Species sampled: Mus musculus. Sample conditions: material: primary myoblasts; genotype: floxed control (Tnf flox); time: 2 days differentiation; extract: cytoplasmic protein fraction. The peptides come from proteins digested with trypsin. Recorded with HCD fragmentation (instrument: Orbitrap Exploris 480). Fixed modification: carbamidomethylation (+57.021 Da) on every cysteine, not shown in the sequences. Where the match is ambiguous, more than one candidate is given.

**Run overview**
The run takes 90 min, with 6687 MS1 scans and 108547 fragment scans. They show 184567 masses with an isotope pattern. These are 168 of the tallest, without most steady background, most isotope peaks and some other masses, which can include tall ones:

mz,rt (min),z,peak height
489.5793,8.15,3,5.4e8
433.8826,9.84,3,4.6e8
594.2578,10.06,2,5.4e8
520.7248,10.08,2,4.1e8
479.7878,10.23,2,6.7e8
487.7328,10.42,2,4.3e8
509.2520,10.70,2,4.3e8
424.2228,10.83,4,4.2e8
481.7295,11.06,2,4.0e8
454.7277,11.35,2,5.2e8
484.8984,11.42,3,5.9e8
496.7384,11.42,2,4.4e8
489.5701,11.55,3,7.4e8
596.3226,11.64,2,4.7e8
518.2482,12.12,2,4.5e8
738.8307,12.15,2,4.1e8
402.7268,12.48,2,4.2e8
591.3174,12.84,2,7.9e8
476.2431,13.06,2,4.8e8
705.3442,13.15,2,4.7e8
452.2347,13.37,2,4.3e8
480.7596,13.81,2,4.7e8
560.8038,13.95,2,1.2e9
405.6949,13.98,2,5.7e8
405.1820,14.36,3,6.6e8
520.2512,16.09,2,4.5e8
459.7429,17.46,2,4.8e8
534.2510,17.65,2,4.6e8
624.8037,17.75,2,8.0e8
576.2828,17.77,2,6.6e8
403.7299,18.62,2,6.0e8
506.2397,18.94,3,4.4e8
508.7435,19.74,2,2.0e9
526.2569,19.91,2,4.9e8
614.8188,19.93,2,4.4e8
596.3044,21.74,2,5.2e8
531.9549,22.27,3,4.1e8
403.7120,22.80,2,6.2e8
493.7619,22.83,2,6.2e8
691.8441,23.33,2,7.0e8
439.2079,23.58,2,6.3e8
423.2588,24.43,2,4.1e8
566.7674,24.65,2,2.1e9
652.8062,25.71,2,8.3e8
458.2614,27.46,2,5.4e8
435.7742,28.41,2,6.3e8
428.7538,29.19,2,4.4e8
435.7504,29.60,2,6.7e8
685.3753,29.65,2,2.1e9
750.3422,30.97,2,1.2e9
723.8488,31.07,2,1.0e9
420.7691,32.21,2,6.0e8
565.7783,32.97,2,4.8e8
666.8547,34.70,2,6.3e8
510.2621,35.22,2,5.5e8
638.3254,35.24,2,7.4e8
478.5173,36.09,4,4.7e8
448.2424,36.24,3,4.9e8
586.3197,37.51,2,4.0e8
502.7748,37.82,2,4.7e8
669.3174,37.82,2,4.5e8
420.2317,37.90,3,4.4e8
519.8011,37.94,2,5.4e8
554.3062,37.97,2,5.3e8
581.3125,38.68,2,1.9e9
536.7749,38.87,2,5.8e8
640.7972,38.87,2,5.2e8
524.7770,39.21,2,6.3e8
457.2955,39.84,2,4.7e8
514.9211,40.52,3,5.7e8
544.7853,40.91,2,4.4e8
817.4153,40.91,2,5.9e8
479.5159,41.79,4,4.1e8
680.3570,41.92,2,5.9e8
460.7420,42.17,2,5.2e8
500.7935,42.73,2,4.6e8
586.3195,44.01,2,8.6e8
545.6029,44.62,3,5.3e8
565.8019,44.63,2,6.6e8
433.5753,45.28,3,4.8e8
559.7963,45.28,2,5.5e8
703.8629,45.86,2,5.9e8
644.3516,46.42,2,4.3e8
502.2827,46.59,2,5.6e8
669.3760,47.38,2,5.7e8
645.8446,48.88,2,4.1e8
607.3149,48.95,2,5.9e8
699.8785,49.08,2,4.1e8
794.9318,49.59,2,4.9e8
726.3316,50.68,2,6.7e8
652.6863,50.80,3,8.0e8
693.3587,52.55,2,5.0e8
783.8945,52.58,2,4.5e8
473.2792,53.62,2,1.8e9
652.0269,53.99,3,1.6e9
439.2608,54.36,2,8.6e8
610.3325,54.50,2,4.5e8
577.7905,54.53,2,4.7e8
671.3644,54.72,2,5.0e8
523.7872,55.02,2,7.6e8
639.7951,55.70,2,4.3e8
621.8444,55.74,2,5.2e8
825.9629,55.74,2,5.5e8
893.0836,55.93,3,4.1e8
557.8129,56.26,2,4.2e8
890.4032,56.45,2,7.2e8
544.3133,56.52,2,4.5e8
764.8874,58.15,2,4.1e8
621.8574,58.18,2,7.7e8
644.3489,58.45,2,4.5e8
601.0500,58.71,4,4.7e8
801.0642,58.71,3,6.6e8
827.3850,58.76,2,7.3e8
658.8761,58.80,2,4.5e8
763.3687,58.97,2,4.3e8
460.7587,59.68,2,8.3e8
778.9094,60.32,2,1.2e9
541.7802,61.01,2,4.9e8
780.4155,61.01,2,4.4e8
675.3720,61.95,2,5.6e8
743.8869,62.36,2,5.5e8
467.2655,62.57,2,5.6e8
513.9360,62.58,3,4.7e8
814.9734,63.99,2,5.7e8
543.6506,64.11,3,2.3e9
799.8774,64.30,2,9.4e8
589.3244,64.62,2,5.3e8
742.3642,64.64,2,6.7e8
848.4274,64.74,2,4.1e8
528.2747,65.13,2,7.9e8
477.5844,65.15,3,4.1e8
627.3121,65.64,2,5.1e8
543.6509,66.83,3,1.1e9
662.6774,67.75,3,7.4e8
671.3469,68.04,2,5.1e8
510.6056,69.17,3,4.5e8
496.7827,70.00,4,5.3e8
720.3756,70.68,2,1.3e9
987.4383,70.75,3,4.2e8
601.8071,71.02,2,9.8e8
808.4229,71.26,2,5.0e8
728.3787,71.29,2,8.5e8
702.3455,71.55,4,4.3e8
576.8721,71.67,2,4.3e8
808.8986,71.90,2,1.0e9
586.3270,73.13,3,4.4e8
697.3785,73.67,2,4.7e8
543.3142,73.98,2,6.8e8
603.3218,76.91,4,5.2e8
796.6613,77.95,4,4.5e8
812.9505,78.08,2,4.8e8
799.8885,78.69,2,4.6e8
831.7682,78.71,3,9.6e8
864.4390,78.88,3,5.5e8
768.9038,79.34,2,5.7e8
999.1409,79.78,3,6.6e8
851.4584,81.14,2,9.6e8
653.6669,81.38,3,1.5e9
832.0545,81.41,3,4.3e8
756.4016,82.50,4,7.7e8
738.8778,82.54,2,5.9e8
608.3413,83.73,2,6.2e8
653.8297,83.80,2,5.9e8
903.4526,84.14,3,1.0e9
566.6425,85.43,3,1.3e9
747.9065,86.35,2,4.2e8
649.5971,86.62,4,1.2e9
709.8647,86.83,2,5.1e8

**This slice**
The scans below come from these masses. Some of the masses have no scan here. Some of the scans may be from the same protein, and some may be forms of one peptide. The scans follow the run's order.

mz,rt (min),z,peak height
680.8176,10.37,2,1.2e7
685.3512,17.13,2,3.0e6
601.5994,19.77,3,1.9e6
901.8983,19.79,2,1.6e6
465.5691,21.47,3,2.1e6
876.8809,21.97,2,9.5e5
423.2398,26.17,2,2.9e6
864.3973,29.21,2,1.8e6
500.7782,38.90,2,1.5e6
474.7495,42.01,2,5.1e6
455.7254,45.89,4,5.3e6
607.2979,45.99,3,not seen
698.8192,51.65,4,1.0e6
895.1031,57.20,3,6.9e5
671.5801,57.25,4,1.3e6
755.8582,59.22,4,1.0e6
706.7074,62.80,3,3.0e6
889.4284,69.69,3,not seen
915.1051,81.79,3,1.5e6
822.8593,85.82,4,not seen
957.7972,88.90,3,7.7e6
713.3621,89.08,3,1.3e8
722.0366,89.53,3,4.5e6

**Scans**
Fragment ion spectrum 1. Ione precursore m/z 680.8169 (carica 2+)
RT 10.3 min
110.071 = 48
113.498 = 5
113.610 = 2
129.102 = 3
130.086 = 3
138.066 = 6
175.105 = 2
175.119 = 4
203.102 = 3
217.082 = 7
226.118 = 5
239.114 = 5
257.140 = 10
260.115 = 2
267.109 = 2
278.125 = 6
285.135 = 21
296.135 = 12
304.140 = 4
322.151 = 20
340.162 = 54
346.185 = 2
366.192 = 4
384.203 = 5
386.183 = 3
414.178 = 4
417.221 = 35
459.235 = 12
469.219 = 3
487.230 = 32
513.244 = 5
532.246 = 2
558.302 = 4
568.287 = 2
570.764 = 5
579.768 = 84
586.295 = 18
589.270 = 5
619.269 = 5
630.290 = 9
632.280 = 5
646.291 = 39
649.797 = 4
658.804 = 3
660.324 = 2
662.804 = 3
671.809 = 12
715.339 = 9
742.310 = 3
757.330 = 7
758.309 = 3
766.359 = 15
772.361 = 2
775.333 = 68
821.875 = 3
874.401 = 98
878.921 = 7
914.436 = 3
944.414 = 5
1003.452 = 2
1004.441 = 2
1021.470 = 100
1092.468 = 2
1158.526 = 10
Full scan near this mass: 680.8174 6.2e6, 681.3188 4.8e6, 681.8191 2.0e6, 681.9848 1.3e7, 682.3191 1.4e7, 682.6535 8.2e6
Possible peptides:
1. TTHFVEGGDAGNR 99%
What each peak is: 175.119 y1, 346.185 y3, 417.221 y4, 532.246 y5, 589.270 y6, 646.291 y7, 775.333 y8, 874.401 y9, 1021.470 y10, 1158.526 y11, 579.768 y11^2, 630.290 y12^2, 203.102 b2, 340.162 b3, 487.230 b4, 586.295 b5, 715.339 b6, 772.361 b7, 944.414 b9, 757.330 y8-H2O, 758.309 y8-NH3, 1003.452 y10-H2O, 1004.441 y10-NH3, 570.764 y11-H2O^2, 322.151 b3-H2O, 469.219 b4-H2O, 568.287 b5-H2O, 175.105 a2, 459.235 a4, 558.302 a5, 671.809 p-H2O^2, 239.114 internal TH, 257.140 internal HF-CO, 285.135 internal HF, 384.203 internal HFV, 386.183 internal THF, 513.244 internal HFVE, 110.071 H immonium

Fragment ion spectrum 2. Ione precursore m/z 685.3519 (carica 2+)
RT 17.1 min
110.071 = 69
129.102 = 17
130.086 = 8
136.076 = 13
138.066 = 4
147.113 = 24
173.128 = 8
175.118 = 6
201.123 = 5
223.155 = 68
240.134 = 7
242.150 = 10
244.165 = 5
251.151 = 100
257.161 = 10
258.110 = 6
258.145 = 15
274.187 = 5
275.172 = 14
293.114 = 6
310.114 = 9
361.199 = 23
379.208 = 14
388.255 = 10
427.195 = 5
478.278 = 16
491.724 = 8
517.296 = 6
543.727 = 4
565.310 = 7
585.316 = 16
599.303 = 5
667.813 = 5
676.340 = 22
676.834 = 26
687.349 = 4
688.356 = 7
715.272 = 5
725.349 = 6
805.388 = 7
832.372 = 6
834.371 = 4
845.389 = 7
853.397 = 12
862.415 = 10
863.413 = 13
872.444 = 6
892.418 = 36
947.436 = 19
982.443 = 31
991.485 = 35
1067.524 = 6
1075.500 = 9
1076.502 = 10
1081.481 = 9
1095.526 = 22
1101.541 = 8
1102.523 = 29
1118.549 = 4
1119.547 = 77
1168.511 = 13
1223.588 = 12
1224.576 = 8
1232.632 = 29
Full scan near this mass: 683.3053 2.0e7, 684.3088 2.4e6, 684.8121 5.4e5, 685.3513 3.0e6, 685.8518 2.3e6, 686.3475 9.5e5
Possible peptides:
1. HLQVSCQELQK 99%
What each peak is: 147.113 y1, 275.172 y2, 388.255 y3, 517.296 y4, 805.388 y6, 892.418 y7, 991.485 y8, 1119.547 y9, 1232.632 y10, 251.151 b2, 379.208 b3, 478.278 b4, 565.310 b5, 853.397 b7, 982.443 b8, 491.724 b8^2, 1095.526 b9, 1223.588 b10, 129.102 y1-H2O, 130.086 y1-NH3, 257.161 y2-H2O, 258.145 y2-NH3, 1101.541 y9-H2O, 1102.523 y9-NH3, 361.199 b3-H2O, 223.155 a2, 1067.524 a9, 676.340 p-H2O^2, 676.834 p-NH3^2, 242.150 internal LQ, 258.110 internal QE, 110.071 H immonium

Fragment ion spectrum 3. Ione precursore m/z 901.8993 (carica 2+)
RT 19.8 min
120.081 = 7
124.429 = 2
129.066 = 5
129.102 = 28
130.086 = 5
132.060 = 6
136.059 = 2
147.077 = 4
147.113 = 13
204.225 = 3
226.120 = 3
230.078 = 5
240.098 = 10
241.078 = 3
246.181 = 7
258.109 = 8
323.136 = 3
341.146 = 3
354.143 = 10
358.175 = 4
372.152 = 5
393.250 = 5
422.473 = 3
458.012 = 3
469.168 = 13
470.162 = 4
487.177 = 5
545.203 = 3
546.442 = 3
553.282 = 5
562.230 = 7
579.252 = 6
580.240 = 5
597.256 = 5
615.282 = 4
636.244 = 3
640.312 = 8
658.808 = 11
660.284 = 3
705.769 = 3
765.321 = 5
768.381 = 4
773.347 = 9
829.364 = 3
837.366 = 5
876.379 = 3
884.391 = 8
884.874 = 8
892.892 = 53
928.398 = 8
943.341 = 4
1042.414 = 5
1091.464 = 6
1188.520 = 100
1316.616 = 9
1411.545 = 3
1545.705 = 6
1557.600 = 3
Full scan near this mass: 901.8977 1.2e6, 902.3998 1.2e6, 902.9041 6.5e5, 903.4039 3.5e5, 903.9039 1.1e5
Possible peptides:
1. EQNDKPYCQSCFVK 99%
What each peak is: 147.113 y1, 246.181 y2, 393.250 y3, 553.282 y4, 640.312 y5, 768.381 y6, 928.398 y7, 1091.464 y8, 1188.520 y9, 1316.616 y10, 658.808 y10^2, 1545.705 y12, 773.347 y12^2, 837.366 y13^2, 258.109 b2, 372.152 b3, 487.177 b4, 615.282 b5, 705.769 b11^2, 1557.600 b12, 129.102 y1-H2O, 130.086 y1-NH3, 240.098 b2-H2O, 241.078 b2-NH3, 354.143 b3-H2O, 469.168 b4-H2O, 597.256 b5-H2O, 892.892 p-H2O^2, 230.078 internal ND, 358.175 internal NDK, 636.244 internal PYCQS, 120.081 F immonium

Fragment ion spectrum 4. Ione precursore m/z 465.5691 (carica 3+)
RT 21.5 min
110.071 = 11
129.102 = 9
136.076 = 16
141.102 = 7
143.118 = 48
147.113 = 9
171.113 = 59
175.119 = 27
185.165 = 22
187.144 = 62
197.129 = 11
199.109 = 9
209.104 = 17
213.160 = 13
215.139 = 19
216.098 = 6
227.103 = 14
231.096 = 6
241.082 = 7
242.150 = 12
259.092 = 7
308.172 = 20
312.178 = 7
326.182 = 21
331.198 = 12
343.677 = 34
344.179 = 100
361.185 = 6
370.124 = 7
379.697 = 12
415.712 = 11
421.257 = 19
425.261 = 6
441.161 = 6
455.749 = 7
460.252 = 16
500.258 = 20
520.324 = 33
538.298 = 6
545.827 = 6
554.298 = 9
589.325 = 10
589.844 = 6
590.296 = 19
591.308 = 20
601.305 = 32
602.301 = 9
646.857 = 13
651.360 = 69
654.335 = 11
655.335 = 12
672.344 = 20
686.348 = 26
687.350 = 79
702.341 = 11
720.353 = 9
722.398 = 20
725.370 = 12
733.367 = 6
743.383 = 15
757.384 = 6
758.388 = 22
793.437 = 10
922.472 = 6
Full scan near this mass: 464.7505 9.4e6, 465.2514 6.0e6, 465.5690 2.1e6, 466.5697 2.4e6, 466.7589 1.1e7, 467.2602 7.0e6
Possible peptides:
1. TIEEEAAPEIHR 99%
What each peak is: 175.119 y1, 312.178 y2, 425.261 y3, 554.298 y4, 651.360 y5, 326.182 y5^2, 722.398 y6, 793.437 y7, 922.472 y8, 215.139 b2, 344.179 b3, 197.129 b2-H2O, 187.144 a2, 110.071 H immonium
Probably mixed in: GLAPEVADR/2 at m/z 464.25, with 171.113 b2, 242.150 b3, 361.185 y3, 460.252 y4, 686.348 y6, 757.384 y7

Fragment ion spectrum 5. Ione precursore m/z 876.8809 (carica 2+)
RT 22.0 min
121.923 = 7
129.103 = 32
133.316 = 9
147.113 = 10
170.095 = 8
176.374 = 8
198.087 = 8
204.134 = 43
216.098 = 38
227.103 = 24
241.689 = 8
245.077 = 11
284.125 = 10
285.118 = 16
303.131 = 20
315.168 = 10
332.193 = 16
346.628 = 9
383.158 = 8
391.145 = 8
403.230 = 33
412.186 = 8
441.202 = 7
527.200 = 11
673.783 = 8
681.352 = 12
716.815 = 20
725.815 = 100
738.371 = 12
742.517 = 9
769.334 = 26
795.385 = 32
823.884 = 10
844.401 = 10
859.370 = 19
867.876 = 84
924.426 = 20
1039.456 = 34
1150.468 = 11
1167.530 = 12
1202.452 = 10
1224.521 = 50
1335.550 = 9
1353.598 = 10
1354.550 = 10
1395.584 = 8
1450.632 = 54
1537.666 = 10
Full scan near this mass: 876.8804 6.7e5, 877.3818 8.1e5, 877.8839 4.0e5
Possible peptides:
1. QSSPEGQDEGGFMAQGK 99%
What each peak is: 147.113 y1, 204.134 y2, 332.193 y3, 403.230 y4, 681.352 y6, 738.371 y7, 795.385 y8, 924.426 y9, 1039.456 y10, 1167.530 y11, 1224.521 y12, 1353.598 y13, 1450.632 y14, 725.815 y14^2, 1537.666 y15, 769.334 y15^2, 216.098 b2, 303.131 b3, 129.103 y1-H2O, 315.168 y3-NH3, 1150.468 y11-NH3, 1335.550 y13-H2O, 716.815 y14-H2O^2, 198.087 b2-H2O, 285.118 b3-H2O, 383.158 b4-NH3, 1202.452 b12-NH3, 867.876 p-H2O^2, 227.103 internal PE, 245.077 internal DE, 284.125 internal PEG, 412.186 internal PEGQ

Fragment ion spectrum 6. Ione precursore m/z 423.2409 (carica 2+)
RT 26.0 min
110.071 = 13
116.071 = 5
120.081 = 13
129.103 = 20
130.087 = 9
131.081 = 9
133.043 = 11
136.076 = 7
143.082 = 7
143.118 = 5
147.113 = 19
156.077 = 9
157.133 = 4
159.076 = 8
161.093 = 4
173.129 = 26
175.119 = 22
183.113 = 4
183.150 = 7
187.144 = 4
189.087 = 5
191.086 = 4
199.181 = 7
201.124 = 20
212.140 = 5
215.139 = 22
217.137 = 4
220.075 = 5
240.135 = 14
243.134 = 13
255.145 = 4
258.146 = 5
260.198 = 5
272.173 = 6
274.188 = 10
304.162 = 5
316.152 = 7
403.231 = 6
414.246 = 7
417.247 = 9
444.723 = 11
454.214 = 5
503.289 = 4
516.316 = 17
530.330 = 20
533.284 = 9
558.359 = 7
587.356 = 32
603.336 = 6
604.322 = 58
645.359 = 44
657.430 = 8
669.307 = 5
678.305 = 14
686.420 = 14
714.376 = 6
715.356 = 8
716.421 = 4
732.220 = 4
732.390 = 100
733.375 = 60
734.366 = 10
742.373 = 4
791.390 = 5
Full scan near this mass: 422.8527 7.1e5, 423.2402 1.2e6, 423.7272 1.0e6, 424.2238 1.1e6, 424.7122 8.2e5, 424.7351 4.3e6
Possible peptides:
1. ISDLIER 99%
What each peak is: 175.119 y1, 304.162 y2, 417.247 y3, 530.330 y4, 645.359 y5, 732.390 y6, 201.124 b2, 316.152 b3, 714.376 y6-H2O, 183.113 b2-H2O, 173.129 a2

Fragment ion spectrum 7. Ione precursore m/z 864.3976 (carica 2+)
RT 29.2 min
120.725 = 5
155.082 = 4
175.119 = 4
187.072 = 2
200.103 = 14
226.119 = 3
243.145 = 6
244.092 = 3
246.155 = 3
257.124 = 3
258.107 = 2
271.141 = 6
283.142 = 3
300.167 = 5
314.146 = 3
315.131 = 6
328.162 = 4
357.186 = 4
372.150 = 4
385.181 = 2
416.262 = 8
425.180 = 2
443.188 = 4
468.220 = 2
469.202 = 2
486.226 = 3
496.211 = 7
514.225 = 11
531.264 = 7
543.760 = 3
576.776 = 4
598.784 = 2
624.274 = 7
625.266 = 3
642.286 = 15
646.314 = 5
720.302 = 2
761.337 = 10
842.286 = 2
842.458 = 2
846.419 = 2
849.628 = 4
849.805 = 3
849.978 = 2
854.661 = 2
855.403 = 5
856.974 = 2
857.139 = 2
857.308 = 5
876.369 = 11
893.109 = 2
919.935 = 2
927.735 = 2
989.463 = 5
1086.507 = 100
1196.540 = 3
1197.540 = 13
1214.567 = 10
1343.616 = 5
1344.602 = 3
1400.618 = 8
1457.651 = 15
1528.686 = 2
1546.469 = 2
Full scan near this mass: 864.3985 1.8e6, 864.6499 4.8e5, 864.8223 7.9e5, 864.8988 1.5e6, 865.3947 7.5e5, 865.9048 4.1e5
Possible peptides:
1. AGAAGGEQPLDDDDGLAR 99%
What each peak is: 175.119 y1, 246.155 y2, 416.262 y4, 646.314 y6, 761.337 y7, 876.369 y8, 989.463 y9, 1086.507 y10, 543.760 y10^2, 1214.567 y11, 1343.616 y12, 1400.618 y13, 1457.651 y14, 1528.686 y15, 200.103 b3, 271.141 b4, 328.162 b5, 385.181 b6, 514.225 b7, 642.286 b8, 486.226 y9-H2O^2, 1197.540 y11-NH3, 598.784 y11-H2O^2, 496.211 b7-H2O, 624.274 b8-H2O, 625.266 b8-NH3, 243.145 a4, 300.167 a5, 357.186 a6, 187.072 internal GE, 226.119 internal QP, 244.092 internal GGE, 257.124 internal GAAG, 258.107 internal EQ, 315.131 internal GEQ, 372.150 internal GGEQ

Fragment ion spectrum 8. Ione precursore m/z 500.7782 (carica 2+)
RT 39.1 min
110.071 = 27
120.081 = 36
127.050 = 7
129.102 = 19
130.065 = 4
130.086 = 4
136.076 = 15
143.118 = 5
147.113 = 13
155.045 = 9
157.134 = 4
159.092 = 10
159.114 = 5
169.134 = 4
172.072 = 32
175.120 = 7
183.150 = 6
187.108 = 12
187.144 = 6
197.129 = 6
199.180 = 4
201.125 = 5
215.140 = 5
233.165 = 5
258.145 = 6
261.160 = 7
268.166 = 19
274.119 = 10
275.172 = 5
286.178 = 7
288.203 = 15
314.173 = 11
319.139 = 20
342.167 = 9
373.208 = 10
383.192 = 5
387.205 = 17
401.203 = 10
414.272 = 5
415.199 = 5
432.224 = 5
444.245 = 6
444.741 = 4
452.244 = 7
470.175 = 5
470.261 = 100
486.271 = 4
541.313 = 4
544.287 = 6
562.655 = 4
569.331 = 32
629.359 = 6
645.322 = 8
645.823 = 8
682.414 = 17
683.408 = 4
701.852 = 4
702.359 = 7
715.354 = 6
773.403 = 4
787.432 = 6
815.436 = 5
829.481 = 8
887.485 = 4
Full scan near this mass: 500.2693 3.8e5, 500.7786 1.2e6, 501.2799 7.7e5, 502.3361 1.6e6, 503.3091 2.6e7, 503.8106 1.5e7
Possible peptides:
1. GNFLVPPEK 99%
What each peak is: 147.113 y1, 373.208 y3, 470.261 y4, 569.331 y5, 682.414 y6, 829.481 y7, 172.072 b2, 319.139 b3, 432.224 b4, 129.102 y1-H2O, 130.086 y1-NH3, 258.145 y2-H2O, 155.045 b2-NH3, 415.199 b4-NH3, 169.134 internal VP-CO, 197.129 internal VP, 233.165 internal FL-CO, 261.160 internal FL, 120.081 F immonium

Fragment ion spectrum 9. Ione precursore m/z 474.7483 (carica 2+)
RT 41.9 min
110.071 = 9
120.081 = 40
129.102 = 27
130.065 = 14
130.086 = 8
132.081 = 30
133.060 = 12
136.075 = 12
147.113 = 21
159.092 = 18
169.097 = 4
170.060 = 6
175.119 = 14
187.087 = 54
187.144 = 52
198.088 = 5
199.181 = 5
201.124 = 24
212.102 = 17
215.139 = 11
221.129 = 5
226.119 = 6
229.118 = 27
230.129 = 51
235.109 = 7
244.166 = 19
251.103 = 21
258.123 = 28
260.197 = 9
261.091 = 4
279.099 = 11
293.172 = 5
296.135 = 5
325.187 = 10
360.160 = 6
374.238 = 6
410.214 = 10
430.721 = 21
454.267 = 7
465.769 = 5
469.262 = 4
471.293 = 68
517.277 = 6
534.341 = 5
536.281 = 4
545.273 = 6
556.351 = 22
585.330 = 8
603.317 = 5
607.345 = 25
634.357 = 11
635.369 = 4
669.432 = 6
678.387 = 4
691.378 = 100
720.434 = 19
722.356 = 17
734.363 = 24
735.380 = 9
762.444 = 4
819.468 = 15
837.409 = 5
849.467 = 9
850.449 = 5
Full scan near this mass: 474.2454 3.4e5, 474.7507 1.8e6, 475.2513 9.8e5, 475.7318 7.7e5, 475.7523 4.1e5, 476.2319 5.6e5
Possible peptides:
1. AWGYPNLK 90%
What each peak is: 147.113 y1, 260.197 y2, 374.238 y3, 471.293 y4, 634.357 y5, 691.378 y6, 258.123 b2, 129.102 y1-H2O, 130.086 y1-NH3, 454.267 y4-NH3, 430.721 y7-NH3^2, 230.129 a2, 325.187 internal PNL, 136.075 Y immonium, 159.092 W immonium

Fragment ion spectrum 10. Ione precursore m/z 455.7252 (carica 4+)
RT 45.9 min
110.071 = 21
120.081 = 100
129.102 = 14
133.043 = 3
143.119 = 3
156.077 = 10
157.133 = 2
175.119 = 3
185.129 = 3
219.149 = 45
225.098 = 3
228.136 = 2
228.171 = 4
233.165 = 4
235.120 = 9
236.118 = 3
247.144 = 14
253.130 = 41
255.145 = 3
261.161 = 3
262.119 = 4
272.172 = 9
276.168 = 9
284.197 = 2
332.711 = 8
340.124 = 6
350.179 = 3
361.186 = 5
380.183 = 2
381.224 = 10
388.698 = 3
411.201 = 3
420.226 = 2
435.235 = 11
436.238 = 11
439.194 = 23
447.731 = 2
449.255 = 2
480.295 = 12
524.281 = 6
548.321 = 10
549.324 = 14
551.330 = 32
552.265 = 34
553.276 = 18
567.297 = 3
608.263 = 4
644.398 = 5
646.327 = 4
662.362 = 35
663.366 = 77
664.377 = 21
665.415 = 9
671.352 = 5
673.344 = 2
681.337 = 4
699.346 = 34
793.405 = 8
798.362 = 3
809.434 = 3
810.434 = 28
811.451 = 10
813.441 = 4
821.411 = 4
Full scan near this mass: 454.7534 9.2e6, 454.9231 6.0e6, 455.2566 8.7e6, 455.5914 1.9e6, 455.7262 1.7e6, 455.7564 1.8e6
Possible peptides:
1. KFHPEHFVCAFCLK 90%
What each peak is: 420.226 y3, 567.297 y4, 798.362 y6, 276.168 b2, 388.698 b6^2, 129.102 y1-H2O, 380.183 b6-NH3^2, 110.071 H immonium, 120.081 F immonium, 133.043 C(cam) immonium
Probably mixed in: VFNLYPR/2 at m/z 454.75, with 175.119 y1, 247.144 b2, 272.172 y2, 361.186 b3, 435.235 y3, 548.321 y4, 662.362 y5, 809.434 y6

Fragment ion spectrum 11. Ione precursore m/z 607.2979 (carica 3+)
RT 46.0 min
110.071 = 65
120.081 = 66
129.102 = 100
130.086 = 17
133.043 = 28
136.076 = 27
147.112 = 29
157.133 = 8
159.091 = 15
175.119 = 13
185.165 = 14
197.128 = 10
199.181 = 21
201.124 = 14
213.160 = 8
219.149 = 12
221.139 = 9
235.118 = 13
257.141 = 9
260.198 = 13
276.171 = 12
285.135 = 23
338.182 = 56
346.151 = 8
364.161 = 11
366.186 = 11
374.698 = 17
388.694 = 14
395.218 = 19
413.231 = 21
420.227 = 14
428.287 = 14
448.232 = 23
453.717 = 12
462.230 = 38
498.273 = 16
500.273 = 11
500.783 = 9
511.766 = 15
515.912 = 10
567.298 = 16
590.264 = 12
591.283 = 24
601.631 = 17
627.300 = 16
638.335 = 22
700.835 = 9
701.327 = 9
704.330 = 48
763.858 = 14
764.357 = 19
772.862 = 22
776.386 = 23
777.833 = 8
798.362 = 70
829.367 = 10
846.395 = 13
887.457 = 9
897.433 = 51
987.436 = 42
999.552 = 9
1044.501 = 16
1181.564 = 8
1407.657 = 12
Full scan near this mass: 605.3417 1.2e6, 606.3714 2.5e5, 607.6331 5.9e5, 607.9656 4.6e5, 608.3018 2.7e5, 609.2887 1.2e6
Same neutral mass as scan 10, at another charge and at about the same time. Recurring here: scan 10's b2, b6^2, y3, y4 and y6.
Possible peptides:
1. KFHPEHFVCAFCLK 99%
What each peak is: 147.112 y1, 260.198 y2, 420.227 y3, 567.298 y4, 638.335 y5, 798.362 y6, 897.433 y7, 1044.501 y8, 1181.564 y9, 591.283 y9^2, 1407.657 y11, 704.330 y11^2, 772.862 y12^2, 846.395 y13^2, 276.171 b2, 413.231 b3, 776.386 b6, 388.694 b6^2, 462.230 b7^2, 511.766 b8^2, 627.300 b10^2, 700.835 b11^2, 129.102 y1-H2O, 130.086 y1-NH3, 763.858 y12-H2O^2, 764.357 y12-NH3^2, 395.218 b3-H2O, 453.717 b7-NH3^2, 235.118 internal HP, 257.141 internal FH-CO, 285.135 internal FH, 346.151 internal HPE-H2O, 364.161 internal HPE, 110.071 H immonium, 120.081 F immonium, 133.043 C(cam) immonium

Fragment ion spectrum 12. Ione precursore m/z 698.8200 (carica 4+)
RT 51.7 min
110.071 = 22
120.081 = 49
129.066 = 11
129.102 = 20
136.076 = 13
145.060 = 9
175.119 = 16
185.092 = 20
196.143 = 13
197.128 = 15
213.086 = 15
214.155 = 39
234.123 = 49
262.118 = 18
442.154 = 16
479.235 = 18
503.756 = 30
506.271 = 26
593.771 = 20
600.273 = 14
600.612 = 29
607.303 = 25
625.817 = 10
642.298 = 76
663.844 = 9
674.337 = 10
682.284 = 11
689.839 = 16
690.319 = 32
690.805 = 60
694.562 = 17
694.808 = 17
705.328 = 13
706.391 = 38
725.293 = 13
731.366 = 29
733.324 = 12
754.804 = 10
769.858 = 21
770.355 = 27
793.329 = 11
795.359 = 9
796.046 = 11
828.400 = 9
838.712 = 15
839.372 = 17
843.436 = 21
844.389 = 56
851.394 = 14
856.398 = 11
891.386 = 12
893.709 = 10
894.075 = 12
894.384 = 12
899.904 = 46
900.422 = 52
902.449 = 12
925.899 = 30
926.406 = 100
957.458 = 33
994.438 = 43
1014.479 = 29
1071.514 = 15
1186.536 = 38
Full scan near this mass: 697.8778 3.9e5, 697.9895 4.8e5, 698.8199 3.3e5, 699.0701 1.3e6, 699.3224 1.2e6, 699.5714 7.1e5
Possible peptides:
1. NFFERDGQPYCEKDYHSLFSPR 99%
What each peak is: 175.119 y1, 506.271 y4, 706.391 y6, 843.436 y7, 503.756 y8^2, 689.839 y11^2, 769.858 y12^2, 851.394 y13^2, 899.904 y14^2, 600.273 y14^3, 795.359 y19^3, 844.389 y20^3, 262.118 b2, 994.438 b8, 725.293 b17^3, 891.386 y14-NH3^2, 234.123 a2, 694.562 p-NH3^4, 110.071 H immonium, 120.081 F immonium, 136.076 Y immonium, 600.612 y14^3 iso1, 694.808 p-NH3^4 iso1, 770.355 y12^2 iso1

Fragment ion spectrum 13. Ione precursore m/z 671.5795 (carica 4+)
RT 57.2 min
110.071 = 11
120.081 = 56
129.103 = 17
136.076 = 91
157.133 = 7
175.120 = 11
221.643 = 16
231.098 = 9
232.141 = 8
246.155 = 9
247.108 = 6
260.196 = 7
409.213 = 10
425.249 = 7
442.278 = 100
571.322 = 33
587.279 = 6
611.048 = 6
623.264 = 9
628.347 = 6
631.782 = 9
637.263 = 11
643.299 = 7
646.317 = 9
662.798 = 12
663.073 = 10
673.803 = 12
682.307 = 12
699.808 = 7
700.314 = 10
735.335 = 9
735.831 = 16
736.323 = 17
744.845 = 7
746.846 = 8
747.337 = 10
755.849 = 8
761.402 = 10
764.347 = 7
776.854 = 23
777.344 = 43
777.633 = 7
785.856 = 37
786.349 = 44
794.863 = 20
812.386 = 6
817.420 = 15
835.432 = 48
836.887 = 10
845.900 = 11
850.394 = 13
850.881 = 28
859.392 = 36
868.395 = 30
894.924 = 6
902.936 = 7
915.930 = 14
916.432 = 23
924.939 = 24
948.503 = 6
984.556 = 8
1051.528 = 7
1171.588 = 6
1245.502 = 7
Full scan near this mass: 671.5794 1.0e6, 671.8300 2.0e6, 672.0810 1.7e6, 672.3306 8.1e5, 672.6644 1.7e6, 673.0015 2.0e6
Possible peptides:
1. QPHFGGEVSPHQDATFLYTEPLGR 90%
What each peak is: 175.120 y1, 232.141 y2, 442.278 y4, 221.643 y4^2, 571.322 y5, 835.432 y7, 587.279 b11^2, 794.863 b15^2, 868.395 b16^2, 924.939 b17^2, 425.249 y4-NH3, 817.420 y7-H2O, 409.213 y7-H2O^2, 699.808 b13-H2O^2, 700.314 b13-NH3^2, 735.831 b14-NH3^2, 785.856 b15-H2O^2, 786.349 b15-NH3^2, 859.392 b16-H2O^2, 915.930 b17-H2O^2, 916.432 b17-NH3^2, 231.098 internal TE, 110.071 H immonium, 120.081 F immonium, 136.076 Y immonium

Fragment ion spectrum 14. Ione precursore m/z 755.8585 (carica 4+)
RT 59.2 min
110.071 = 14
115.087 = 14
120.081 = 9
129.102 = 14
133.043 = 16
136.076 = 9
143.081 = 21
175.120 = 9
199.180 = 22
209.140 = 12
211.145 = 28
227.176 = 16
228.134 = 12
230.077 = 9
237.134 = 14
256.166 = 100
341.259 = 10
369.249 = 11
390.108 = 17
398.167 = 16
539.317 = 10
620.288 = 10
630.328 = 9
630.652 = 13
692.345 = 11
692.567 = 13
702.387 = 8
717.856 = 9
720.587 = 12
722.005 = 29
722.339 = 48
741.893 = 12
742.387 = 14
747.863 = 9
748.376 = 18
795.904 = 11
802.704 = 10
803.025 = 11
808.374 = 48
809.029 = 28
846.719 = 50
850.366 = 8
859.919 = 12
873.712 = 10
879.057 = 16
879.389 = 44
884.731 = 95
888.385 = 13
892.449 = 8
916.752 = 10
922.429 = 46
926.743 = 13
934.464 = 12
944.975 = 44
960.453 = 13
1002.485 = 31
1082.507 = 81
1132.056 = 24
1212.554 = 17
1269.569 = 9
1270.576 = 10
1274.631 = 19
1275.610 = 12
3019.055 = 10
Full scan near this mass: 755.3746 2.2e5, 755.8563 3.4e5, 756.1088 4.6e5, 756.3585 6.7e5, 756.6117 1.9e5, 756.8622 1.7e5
Possible peptides:
1. AALLNDCVCDGLERPICESVKENMAR 99%
What each peak is: 175.120 y1, 620.288 y5, 748.376 y6, 934.464 y8, 859.919 y14^2, 944.975 y16^2, 630.328 y16^3, 1002.485 y17^2, 1082.507 y18^2, 722.005 y18^3, 1132.056 y19^2, 808.374 y20^3, 1269.569 y21^2, 846.719 y21^3, 884.731 y22^3, 922.429 y23^3, 143.081 b2, 256.166 b3, 369.249 b4, 115.087 a2, 341.259 a4, 199.180 internal LL-CO, 211.145 internal PI, 227.176 internal LL, 228.134 internal LN, 230.077 internal ND, 390.108 internal NDC, 133.043 C(cam) immonium, 722.339 y18^3 iso1

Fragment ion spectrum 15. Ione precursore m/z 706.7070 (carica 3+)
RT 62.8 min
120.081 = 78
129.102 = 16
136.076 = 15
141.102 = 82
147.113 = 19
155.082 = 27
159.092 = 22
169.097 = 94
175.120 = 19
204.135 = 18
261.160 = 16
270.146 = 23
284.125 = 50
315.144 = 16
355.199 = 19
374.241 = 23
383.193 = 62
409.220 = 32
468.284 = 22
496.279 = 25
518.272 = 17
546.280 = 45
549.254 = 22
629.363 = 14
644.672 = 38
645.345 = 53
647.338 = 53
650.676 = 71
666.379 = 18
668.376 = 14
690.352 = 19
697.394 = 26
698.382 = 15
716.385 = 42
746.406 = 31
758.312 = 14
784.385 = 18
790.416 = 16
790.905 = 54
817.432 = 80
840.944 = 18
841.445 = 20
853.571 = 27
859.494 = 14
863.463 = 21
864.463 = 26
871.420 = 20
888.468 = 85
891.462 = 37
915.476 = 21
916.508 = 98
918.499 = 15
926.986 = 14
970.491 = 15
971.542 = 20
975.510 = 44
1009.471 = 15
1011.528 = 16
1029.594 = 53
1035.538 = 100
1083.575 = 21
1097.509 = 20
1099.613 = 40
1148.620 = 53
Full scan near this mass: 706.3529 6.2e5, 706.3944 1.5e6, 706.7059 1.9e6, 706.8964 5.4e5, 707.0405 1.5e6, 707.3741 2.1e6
Possible peptides:
1. PAPATTGTSSVLFATAVHAYR 99%
What each peak is: 175.120 y1, 409.220 y3, 546.280 y4, 645.345 y5, 716.385 y6, 817.432 y7, 888.468 y8, 1035.538 y9, 518.272 y9^2, 1148.620 y10, 790.416 y15^2, 840.944 y16^2, 891.462 y17^2, 926.986 y18^2, 975.510 y19^2, 650.676 y19^3, 169.097 b2, 784.385 b9, 871.420 b10, 970.491 b11, 1083.575 b12, 141.102 a2, 261.160 internal LF, 270.146 internal PAT, 120.081 F immonium, 136.076 Y immonium, 841.445 y16^2 iso1

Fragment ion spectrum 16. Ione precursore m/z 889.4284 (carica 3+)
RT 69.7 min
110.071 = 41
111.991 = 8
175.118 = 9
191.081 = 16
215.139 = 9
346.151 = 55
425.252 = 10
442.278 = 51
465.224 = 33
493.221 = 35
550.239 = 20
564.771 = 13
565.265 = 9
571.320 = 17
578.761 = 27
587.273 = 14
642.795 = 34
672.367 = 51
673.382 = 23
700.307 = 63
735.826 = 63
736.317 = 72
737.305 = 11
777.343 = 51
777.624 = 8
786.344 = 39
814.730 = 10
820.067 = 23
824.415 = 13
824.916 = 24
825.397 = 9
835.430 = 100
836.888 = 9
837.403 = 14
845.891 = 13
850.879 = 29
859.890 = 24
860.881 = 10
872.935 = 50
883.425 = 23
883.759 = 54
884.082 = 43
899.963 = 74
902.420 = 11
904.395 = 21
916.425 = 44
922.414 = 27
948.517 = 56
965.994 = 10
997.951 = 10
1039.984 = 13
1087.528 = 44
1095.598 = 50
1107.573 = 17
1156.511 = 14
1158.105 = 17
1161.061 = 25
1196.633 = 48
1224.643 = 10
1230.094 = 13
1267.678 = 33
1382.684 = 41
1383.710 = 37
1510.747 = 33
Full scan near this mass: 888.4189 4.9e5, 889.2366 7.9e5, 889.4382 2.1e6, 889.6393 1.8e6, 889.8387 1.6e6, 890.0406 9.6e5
Relative to scan 13, this peptide measures about 17.03 Da lighter. Shared peaks include scan 13's y1, y4, y5 and y7. Shifted by that mass, divided by the ion's charge: that scan's b11^2 to 578.761, b15^2 to 786.344, b16^2 to 859.890, b17^2 to 916.425.
Possible peptides:
1. [Gln->pyro-Glu]-QPHFGGEVSPHQDATFLYTEPLGR 99%
What each peak is: 175.118 y1, 442.278 y4, 571.320 y5, 672.367 y6, 835.430 y7, 948.517 y8, 1095.598 y9, 1196.633 y10, 1267.678 y11, 1382.684 y12, 1510.747 y13, 824.415 y14^2, 872.935 y15^2, 965.994 y17^2, 1087.528 y20^2, 1161.061 y21^2, 820.067 y22^3, 346.151 b3, 493.221 b4, 550.239 b5, 736.317 b7, 922.414 b9, 1156.511 b11, 578.761 b11^2, 642.795 b12^2, 700.307 b13^2, 735.826 b14^2, 786.344 b15^2, 859.890 b16^2, 916.425 b17^2, 997.951 b18^2, 425.252 y4-NH3, 191.081 b2-H2O, 904.395 b9-H2O, 777.343 b15-H2O^2, 850.879 b16-H2O^2, 1039.984 b19-NH3^2, 465.224 a4, 883.425 p-H2O^3, 883.759 p-NH3^3, 110.071 H immonium, 824.916 y14^2 iso1

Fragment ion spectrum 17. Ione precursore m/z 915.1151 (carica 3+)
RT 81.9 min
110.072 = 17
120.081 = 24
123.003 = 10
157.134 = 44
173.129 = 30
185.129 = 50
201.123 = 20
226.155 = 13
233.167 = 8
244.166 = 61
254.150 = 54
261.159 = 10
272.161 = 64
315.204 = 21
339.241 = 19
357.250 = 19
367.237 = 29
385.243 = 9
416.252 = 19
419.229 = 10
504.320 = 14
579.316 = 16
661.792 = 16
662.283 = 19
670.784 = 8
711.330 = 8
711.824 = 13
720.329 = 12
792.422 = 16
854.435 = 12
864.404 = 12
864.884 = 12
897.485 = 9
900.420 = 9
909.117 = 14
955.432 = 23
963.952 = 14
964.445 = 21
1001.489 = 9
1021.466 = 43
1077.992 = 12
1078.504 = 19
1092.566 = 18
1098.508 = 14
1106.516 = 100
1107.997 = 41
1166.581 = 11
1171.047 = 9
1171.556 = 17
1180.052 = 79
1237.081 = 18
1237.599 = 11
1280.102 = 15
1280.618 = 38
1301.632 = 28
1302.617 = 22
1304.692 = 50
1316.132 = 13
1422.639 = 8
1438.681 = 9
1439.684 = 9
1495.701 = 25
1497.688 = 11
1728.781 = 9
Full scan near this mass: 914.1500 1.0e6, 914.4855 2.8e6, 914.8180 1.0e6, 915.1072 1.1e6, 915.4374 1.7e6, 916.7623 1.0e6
Possible peptides:
1. LASLFGLDQATMGHGNEFFQYTAPK 99%
What each peak is: 244.166 y2, 315.204 y3, 416.252 y4, 579.316 y5, 854.435 y7, 1301.632 y11, 1438.681 y12, 1495.701 y13, 864.404 y15^2, 963.952 y17^2, 1021.466 y18^2, 1077.992 y19^2, 1106.516 y20^2, 1180.052 y21^2, 1280.102 y23^2, 185.129 b2, 272.161 b3, 385.243 b4, 226.155 y2-H2O, 711.330 y12-NH3^2, 955.432 y17-NH3^2, 1171.047 y21-H2O^2, 254.150 b3-H2O, 367.237 b4-H2O, 157.134 a2, 357.250 a4, 909.117 p-H2O^3, 173.129 internal SL-CO, 201.123 internal SL, 233.167 internal LF-CO, 261.159 internal LF, 419.229 internal ASLF, 110.072 H immonium, 120.081 F immonium, 964.445 y17^2 iso1, 1171.556 y21-H2O^2 iso1, 1439.684 y12 iso1

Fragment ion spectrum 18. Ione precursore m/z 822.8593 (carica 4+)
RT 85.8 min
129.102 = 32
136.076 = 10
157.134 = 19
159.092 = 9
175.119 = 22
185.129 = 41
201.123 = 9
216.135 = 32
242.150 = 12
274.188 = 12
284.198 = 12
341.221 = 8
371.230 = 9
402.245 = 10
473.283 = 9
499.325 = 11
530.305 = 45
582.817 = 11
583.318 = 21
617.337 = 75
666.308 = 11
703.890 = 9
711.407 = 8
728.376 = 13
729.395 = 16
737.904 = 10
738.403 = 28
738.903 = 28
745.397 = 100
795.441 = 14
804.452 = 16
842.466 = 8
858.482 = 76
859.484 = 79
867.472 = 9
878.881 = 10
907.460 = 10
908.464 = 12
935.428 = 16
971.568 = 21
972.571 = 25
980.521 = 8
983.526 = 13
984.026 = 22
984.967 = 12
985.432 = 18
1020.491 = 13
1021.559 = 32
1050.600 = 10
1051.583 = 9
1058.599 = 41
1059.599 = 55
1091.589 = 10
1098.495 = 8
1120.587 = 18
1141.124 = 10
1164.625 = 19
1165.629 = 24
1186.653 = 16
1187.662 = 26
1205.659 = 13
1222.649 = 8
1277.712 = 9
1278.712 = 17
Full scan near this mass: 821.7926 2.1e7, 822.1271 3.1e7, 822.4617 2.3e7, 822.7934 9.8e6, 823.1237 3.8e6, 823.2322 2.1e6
Possible peptides: no peptide assigned

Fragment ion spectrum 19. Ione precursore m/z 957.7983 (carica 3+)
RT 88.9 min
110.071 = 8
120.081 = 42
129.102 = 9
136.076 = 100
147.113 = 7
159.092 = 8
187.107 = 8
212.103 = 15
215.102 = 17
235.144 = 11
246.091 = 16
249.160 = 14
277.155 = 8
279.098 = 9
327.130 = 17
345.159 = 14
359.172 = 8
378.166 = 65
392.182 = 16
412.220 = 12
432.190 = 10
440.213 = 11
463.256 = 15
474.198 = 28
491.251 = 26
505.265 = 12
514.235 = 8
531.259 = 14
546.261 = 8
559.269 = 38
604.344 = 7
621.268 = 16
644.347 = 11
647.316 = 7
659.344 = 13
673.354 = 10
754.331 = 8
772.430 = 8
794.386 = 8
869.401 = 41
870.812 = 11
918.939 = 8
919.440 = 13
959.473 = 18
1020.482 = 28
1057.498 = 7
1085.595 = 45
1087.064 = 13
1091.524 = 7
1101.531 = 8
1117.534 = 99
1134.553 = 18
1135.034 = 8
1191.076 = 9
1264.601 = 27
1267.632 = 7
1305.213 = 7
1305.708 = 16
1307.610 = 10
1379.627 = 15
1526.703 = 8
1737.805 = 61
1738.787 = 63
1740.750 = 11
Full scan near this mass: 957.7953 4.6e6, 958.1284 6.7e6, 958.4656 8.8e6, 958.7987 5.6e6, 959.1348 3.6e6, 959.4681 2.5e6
Possible peptides:
1. VDYILSVMNVPNFDFPPEFYEHAK 99%
What each peak is: 147.113 y1, 647.316 y5, 794.386 y6, 1020.482 y8, 1117.534 y9, 559.269 y9^2, 1264.601 y10, 1379.627 y11, 1526.703 y12, 1737.805 y14, 869.401 y14^2, 918.939 y15^2, 1191.076 y20^2, 215.102 b2, 378.166 b3, 491.251 b4, 604.344 b5, 129.102 y1-H2O, 673.354 b6-H2O, 772.430 b7-H2O, 187.107 a2, 463.256 a4, 212.103 internal PN, 246.091 internal MN, 249.160 internal YI-CO, 277.155 internal YI, 279.098 internal DY, 345.159 internal VMN, 359.172 internal PNF, 392.182 internal DYI, 432.190 internal SVMN, 474.198 internal PNFD, 505.265 internal DYIL, 621.268 internal PNFDF, 110.071 H immonium, 120.081 F immonium, 136.076 Y immonium, 919.440 y15^2 iso1

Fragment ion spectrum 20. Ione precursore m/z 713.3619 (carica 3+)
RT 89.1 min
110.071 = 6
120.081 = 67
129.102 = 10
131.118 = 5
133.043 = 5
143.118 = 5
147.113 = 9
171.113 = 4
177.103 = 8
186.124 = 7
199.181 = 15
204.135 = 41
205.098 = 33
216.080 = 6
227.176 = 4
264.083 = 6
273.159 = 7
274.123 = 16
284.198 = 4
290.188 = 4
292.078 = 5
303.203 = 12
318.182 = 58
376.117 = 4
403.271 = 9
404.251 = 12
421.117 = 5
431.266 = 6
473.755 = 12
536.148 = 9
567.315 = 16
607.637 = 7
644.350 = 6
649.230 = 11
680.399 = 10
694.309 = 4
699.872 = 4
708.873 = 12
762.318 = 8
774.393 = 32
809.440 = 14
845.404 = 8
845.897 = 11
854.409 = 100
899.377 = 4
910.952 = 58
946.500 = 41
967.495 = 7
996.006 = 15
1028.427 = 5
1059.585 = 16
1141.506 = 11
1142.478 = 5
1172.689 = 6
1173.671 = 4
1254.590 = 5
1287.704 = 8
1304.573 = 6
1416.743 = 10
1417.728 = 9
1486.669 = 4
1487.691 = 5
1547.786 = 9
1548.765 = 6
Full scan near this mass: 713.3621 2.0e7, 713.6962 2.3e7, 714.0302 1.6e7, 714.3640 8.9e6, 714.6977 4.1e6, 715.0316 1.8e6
Possible peptides:
1. FGIICMEDLIHEIYTVGK 99%
What each peak is: 147.113 y1, 204.135 y2, 303.203 y3, 404.251 y4, 567.315 y5, 680.399 y6, 809.440 y7, 946.500 y8, 473.755 y8^2, 1059.585 y9, 1287.704 y11, 644.350 y11^2, 1416.743 y12, 708.873 y12^2, 1547.786 y13, 774.393 y13^2, 854.409 y14^2, 910.952 y15^2, 607.637 y15^3, 967.495 y16^2, 996.006 y17^2, 205.098 b2, 318.182 b3, 431.266 b4, 129.102 y1-H2O, 186.124 y2-H2O, 699.872 y12-H2O^2, 845.404 y14-H2O^2, 845.897 y14-NH3^2, 177.103 a2, 290.188 a3, 403.271 a4, 143.118 internal GI-CO, 171.113 internal GI, 199.181 internal II-CO, 227.176 internal II, 264.083 internal CM-CO, 274.123 internal IC, 284.198 internal GII, 292.078 internal CM, 376.117 internal MED, 536.148 internal CMED, 110.071 H immonium, 120.081 F immonium, 133.043 C(cam) immonium

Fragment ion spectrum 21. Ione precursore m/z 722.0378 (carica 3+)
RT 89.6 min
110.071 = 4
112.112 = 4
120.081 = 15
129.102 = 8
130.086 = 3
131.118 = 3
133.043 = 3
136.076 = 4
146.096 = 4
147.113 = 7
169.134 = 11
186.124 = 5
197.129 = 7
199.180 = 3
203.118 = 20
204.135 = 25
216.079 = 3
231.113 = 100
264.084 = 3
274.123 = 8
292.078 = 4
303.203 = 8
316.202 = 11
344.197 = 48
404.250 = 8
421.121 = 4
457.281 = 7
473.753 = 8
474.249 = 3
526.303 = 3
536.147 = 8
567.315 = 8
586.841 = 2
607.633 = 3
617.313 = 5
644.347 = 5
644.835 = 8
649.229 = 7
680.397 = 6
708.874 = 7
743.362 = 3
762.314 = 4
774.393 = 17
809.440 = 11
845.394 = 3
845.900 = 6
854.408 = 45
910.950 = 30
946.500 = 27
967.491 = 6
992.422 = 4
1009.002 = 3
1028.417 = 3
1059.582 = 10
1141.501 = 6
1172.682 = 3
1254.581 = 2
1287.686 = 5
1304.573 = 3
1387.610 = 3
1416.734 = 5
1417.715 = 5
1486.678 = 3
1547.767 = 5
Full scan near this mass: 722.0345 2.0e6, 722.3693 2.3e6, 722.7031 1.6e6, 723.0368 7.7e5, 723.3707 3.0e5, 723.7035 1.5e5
Compared with scan 20, this peptide measures about 26.03 Da heavier. Recurring here: scan 20's y12, y12^2, y13, y13^2, y14^2, y15^2, y15^3 and y16^2.
Possible peptides:
1. [Delta:H(2)C(2)]-FGIICMEDLIHEIYTVGK 85%
2. none of these 15%
What each peak is: 147.113 y1, 204.135 y2, 303.203 y3, 404.250 y4, 567.315 y5, 680.397 y6, 809.440 y7, 946.500 y8, 473.753 y8^2, 1059.582 y9, 586.841 y10^2, 1287.686 y11, 644.347 y11^2, 1416.734 y12, 708.874 y12^2, 1547.767 y13, 774.393 y13^2, 854.408 y14^2, 910.950 y15^2, 607.633 y15^3, 967.491 y16^2, 231.113 b2, 344.197 b3, 457.281 b4, 617.313 b5, 992.422 b8, 129.102 y1-H2O, 130.086 y1-NH3, 186.124 y2-H2O, 845.900 y14-NH3^2, 146.096 a1, 203.118 a2, 316.202 a3, 264.084 internal CM-CO, 274.123 internal IC, 292.078 internal CM, 421.121 internal CME, 536.147 internal CMED, 110.071 H immonium, 120.081 F immonium, 133.043 C(cam) immonium, 136.076 Y immonium

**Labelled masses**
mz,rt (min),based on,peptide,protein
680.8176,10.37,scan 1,TTHFVEGGDAGNR,Rpl7
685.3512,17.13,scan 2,HLQVSCQELQK,Lrrn4cl
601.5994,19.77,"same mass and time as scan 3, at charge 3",EQNDKPYCQSCFVK,Pxn
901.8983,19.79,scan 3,EQNDKPYCQSCFVK,Pxn
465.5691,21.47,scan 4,TIEEEAAPEIHR,Cacna1s
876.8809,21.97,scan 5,QSSPEGQDEGGFMAQGK,Pxn
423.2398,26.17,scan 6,ISDLIER,Fkbp15
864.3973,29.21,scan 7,AGAAGGEQPLDDDDGLAR,Gas1
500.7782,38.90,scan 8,GNFLVPPEK,Phyhd1
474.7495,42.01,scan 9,AWGYPNLK,Rpl7
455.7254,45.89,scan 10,KFHPEHFVCAFCLK,Pxn
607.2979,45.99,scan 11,KFHPEHFVCAFCLK,Pxn
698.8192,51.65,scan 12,NFFERDGQPYCEKDYHSLFSPR,Pxn
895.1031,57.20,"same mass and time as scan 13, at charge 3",QPHFGGEVSPHQDATFLYTEPLGR,Phyhd1
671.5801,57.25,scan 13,QPHFGGEVSPHQDATFLYTEPLGR,Phyhd1
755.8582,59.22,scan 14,AALLNDCVCDGLERPICESVKENMAR,Gas1
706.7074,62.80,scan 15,PAPATTGTSSVLFATAVHAYR,Fkbp15
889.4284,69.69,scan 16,[Gln->pyro-Glu]-QPHFGGEVSPHQDATFLYTEPLGR,Phyhd1
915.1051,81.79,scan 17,LASLFGLDQATMGHGNEFFQYTAPK,Fkbp15
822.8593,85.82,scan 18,no label,-
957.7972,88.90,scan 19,VDYILSVMNVPNFDFPPEFYEHAK,Gnas
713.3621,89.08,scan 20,FGIICMEDLIHEIYTVGK,Rpl7
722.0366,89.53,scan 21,[Delta:H(2)C(2)]-FGIICMEDLIHEIYTVGK,Rpl7

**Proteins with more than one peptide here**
- Scans 1, 9, 20 and 21: 3 peptides of Large ribosomal subunit protein uL30 (Rpl7, P14148). These scans cover residues 163-170, 204-221 and 246-258 of its 270 residues.
- Scans 3, 5, 10, 11 and 12: 4 peptides of Paxillin (Pxn, Q8VI36). These scans cover residues 301-317, 395-416, 553-566 and 575-588 of its 591 residues.
- Scans 6, 15 and 17: 3 peptides of FK506-binding protein 15 (Fkbp15, Q6P9Q6). These scans cover residues 21-45, 63-83 and 593-599 of its 1216 residues.
- Scans 7 and 14: 2 peptides of Growth arrest-specific protein 1 (Gas1, Q01721). These scans cover residues 212-237 and 271-288 of its 343 residues.
- Scans 8, 13 and 16: 2 peptides of Phytanoyl-CoA dioxygenase domain-containing protein 1 (Phyhd1, Q9DB26). These scans cover residues 90-98 and 146-169 of its 291 residues.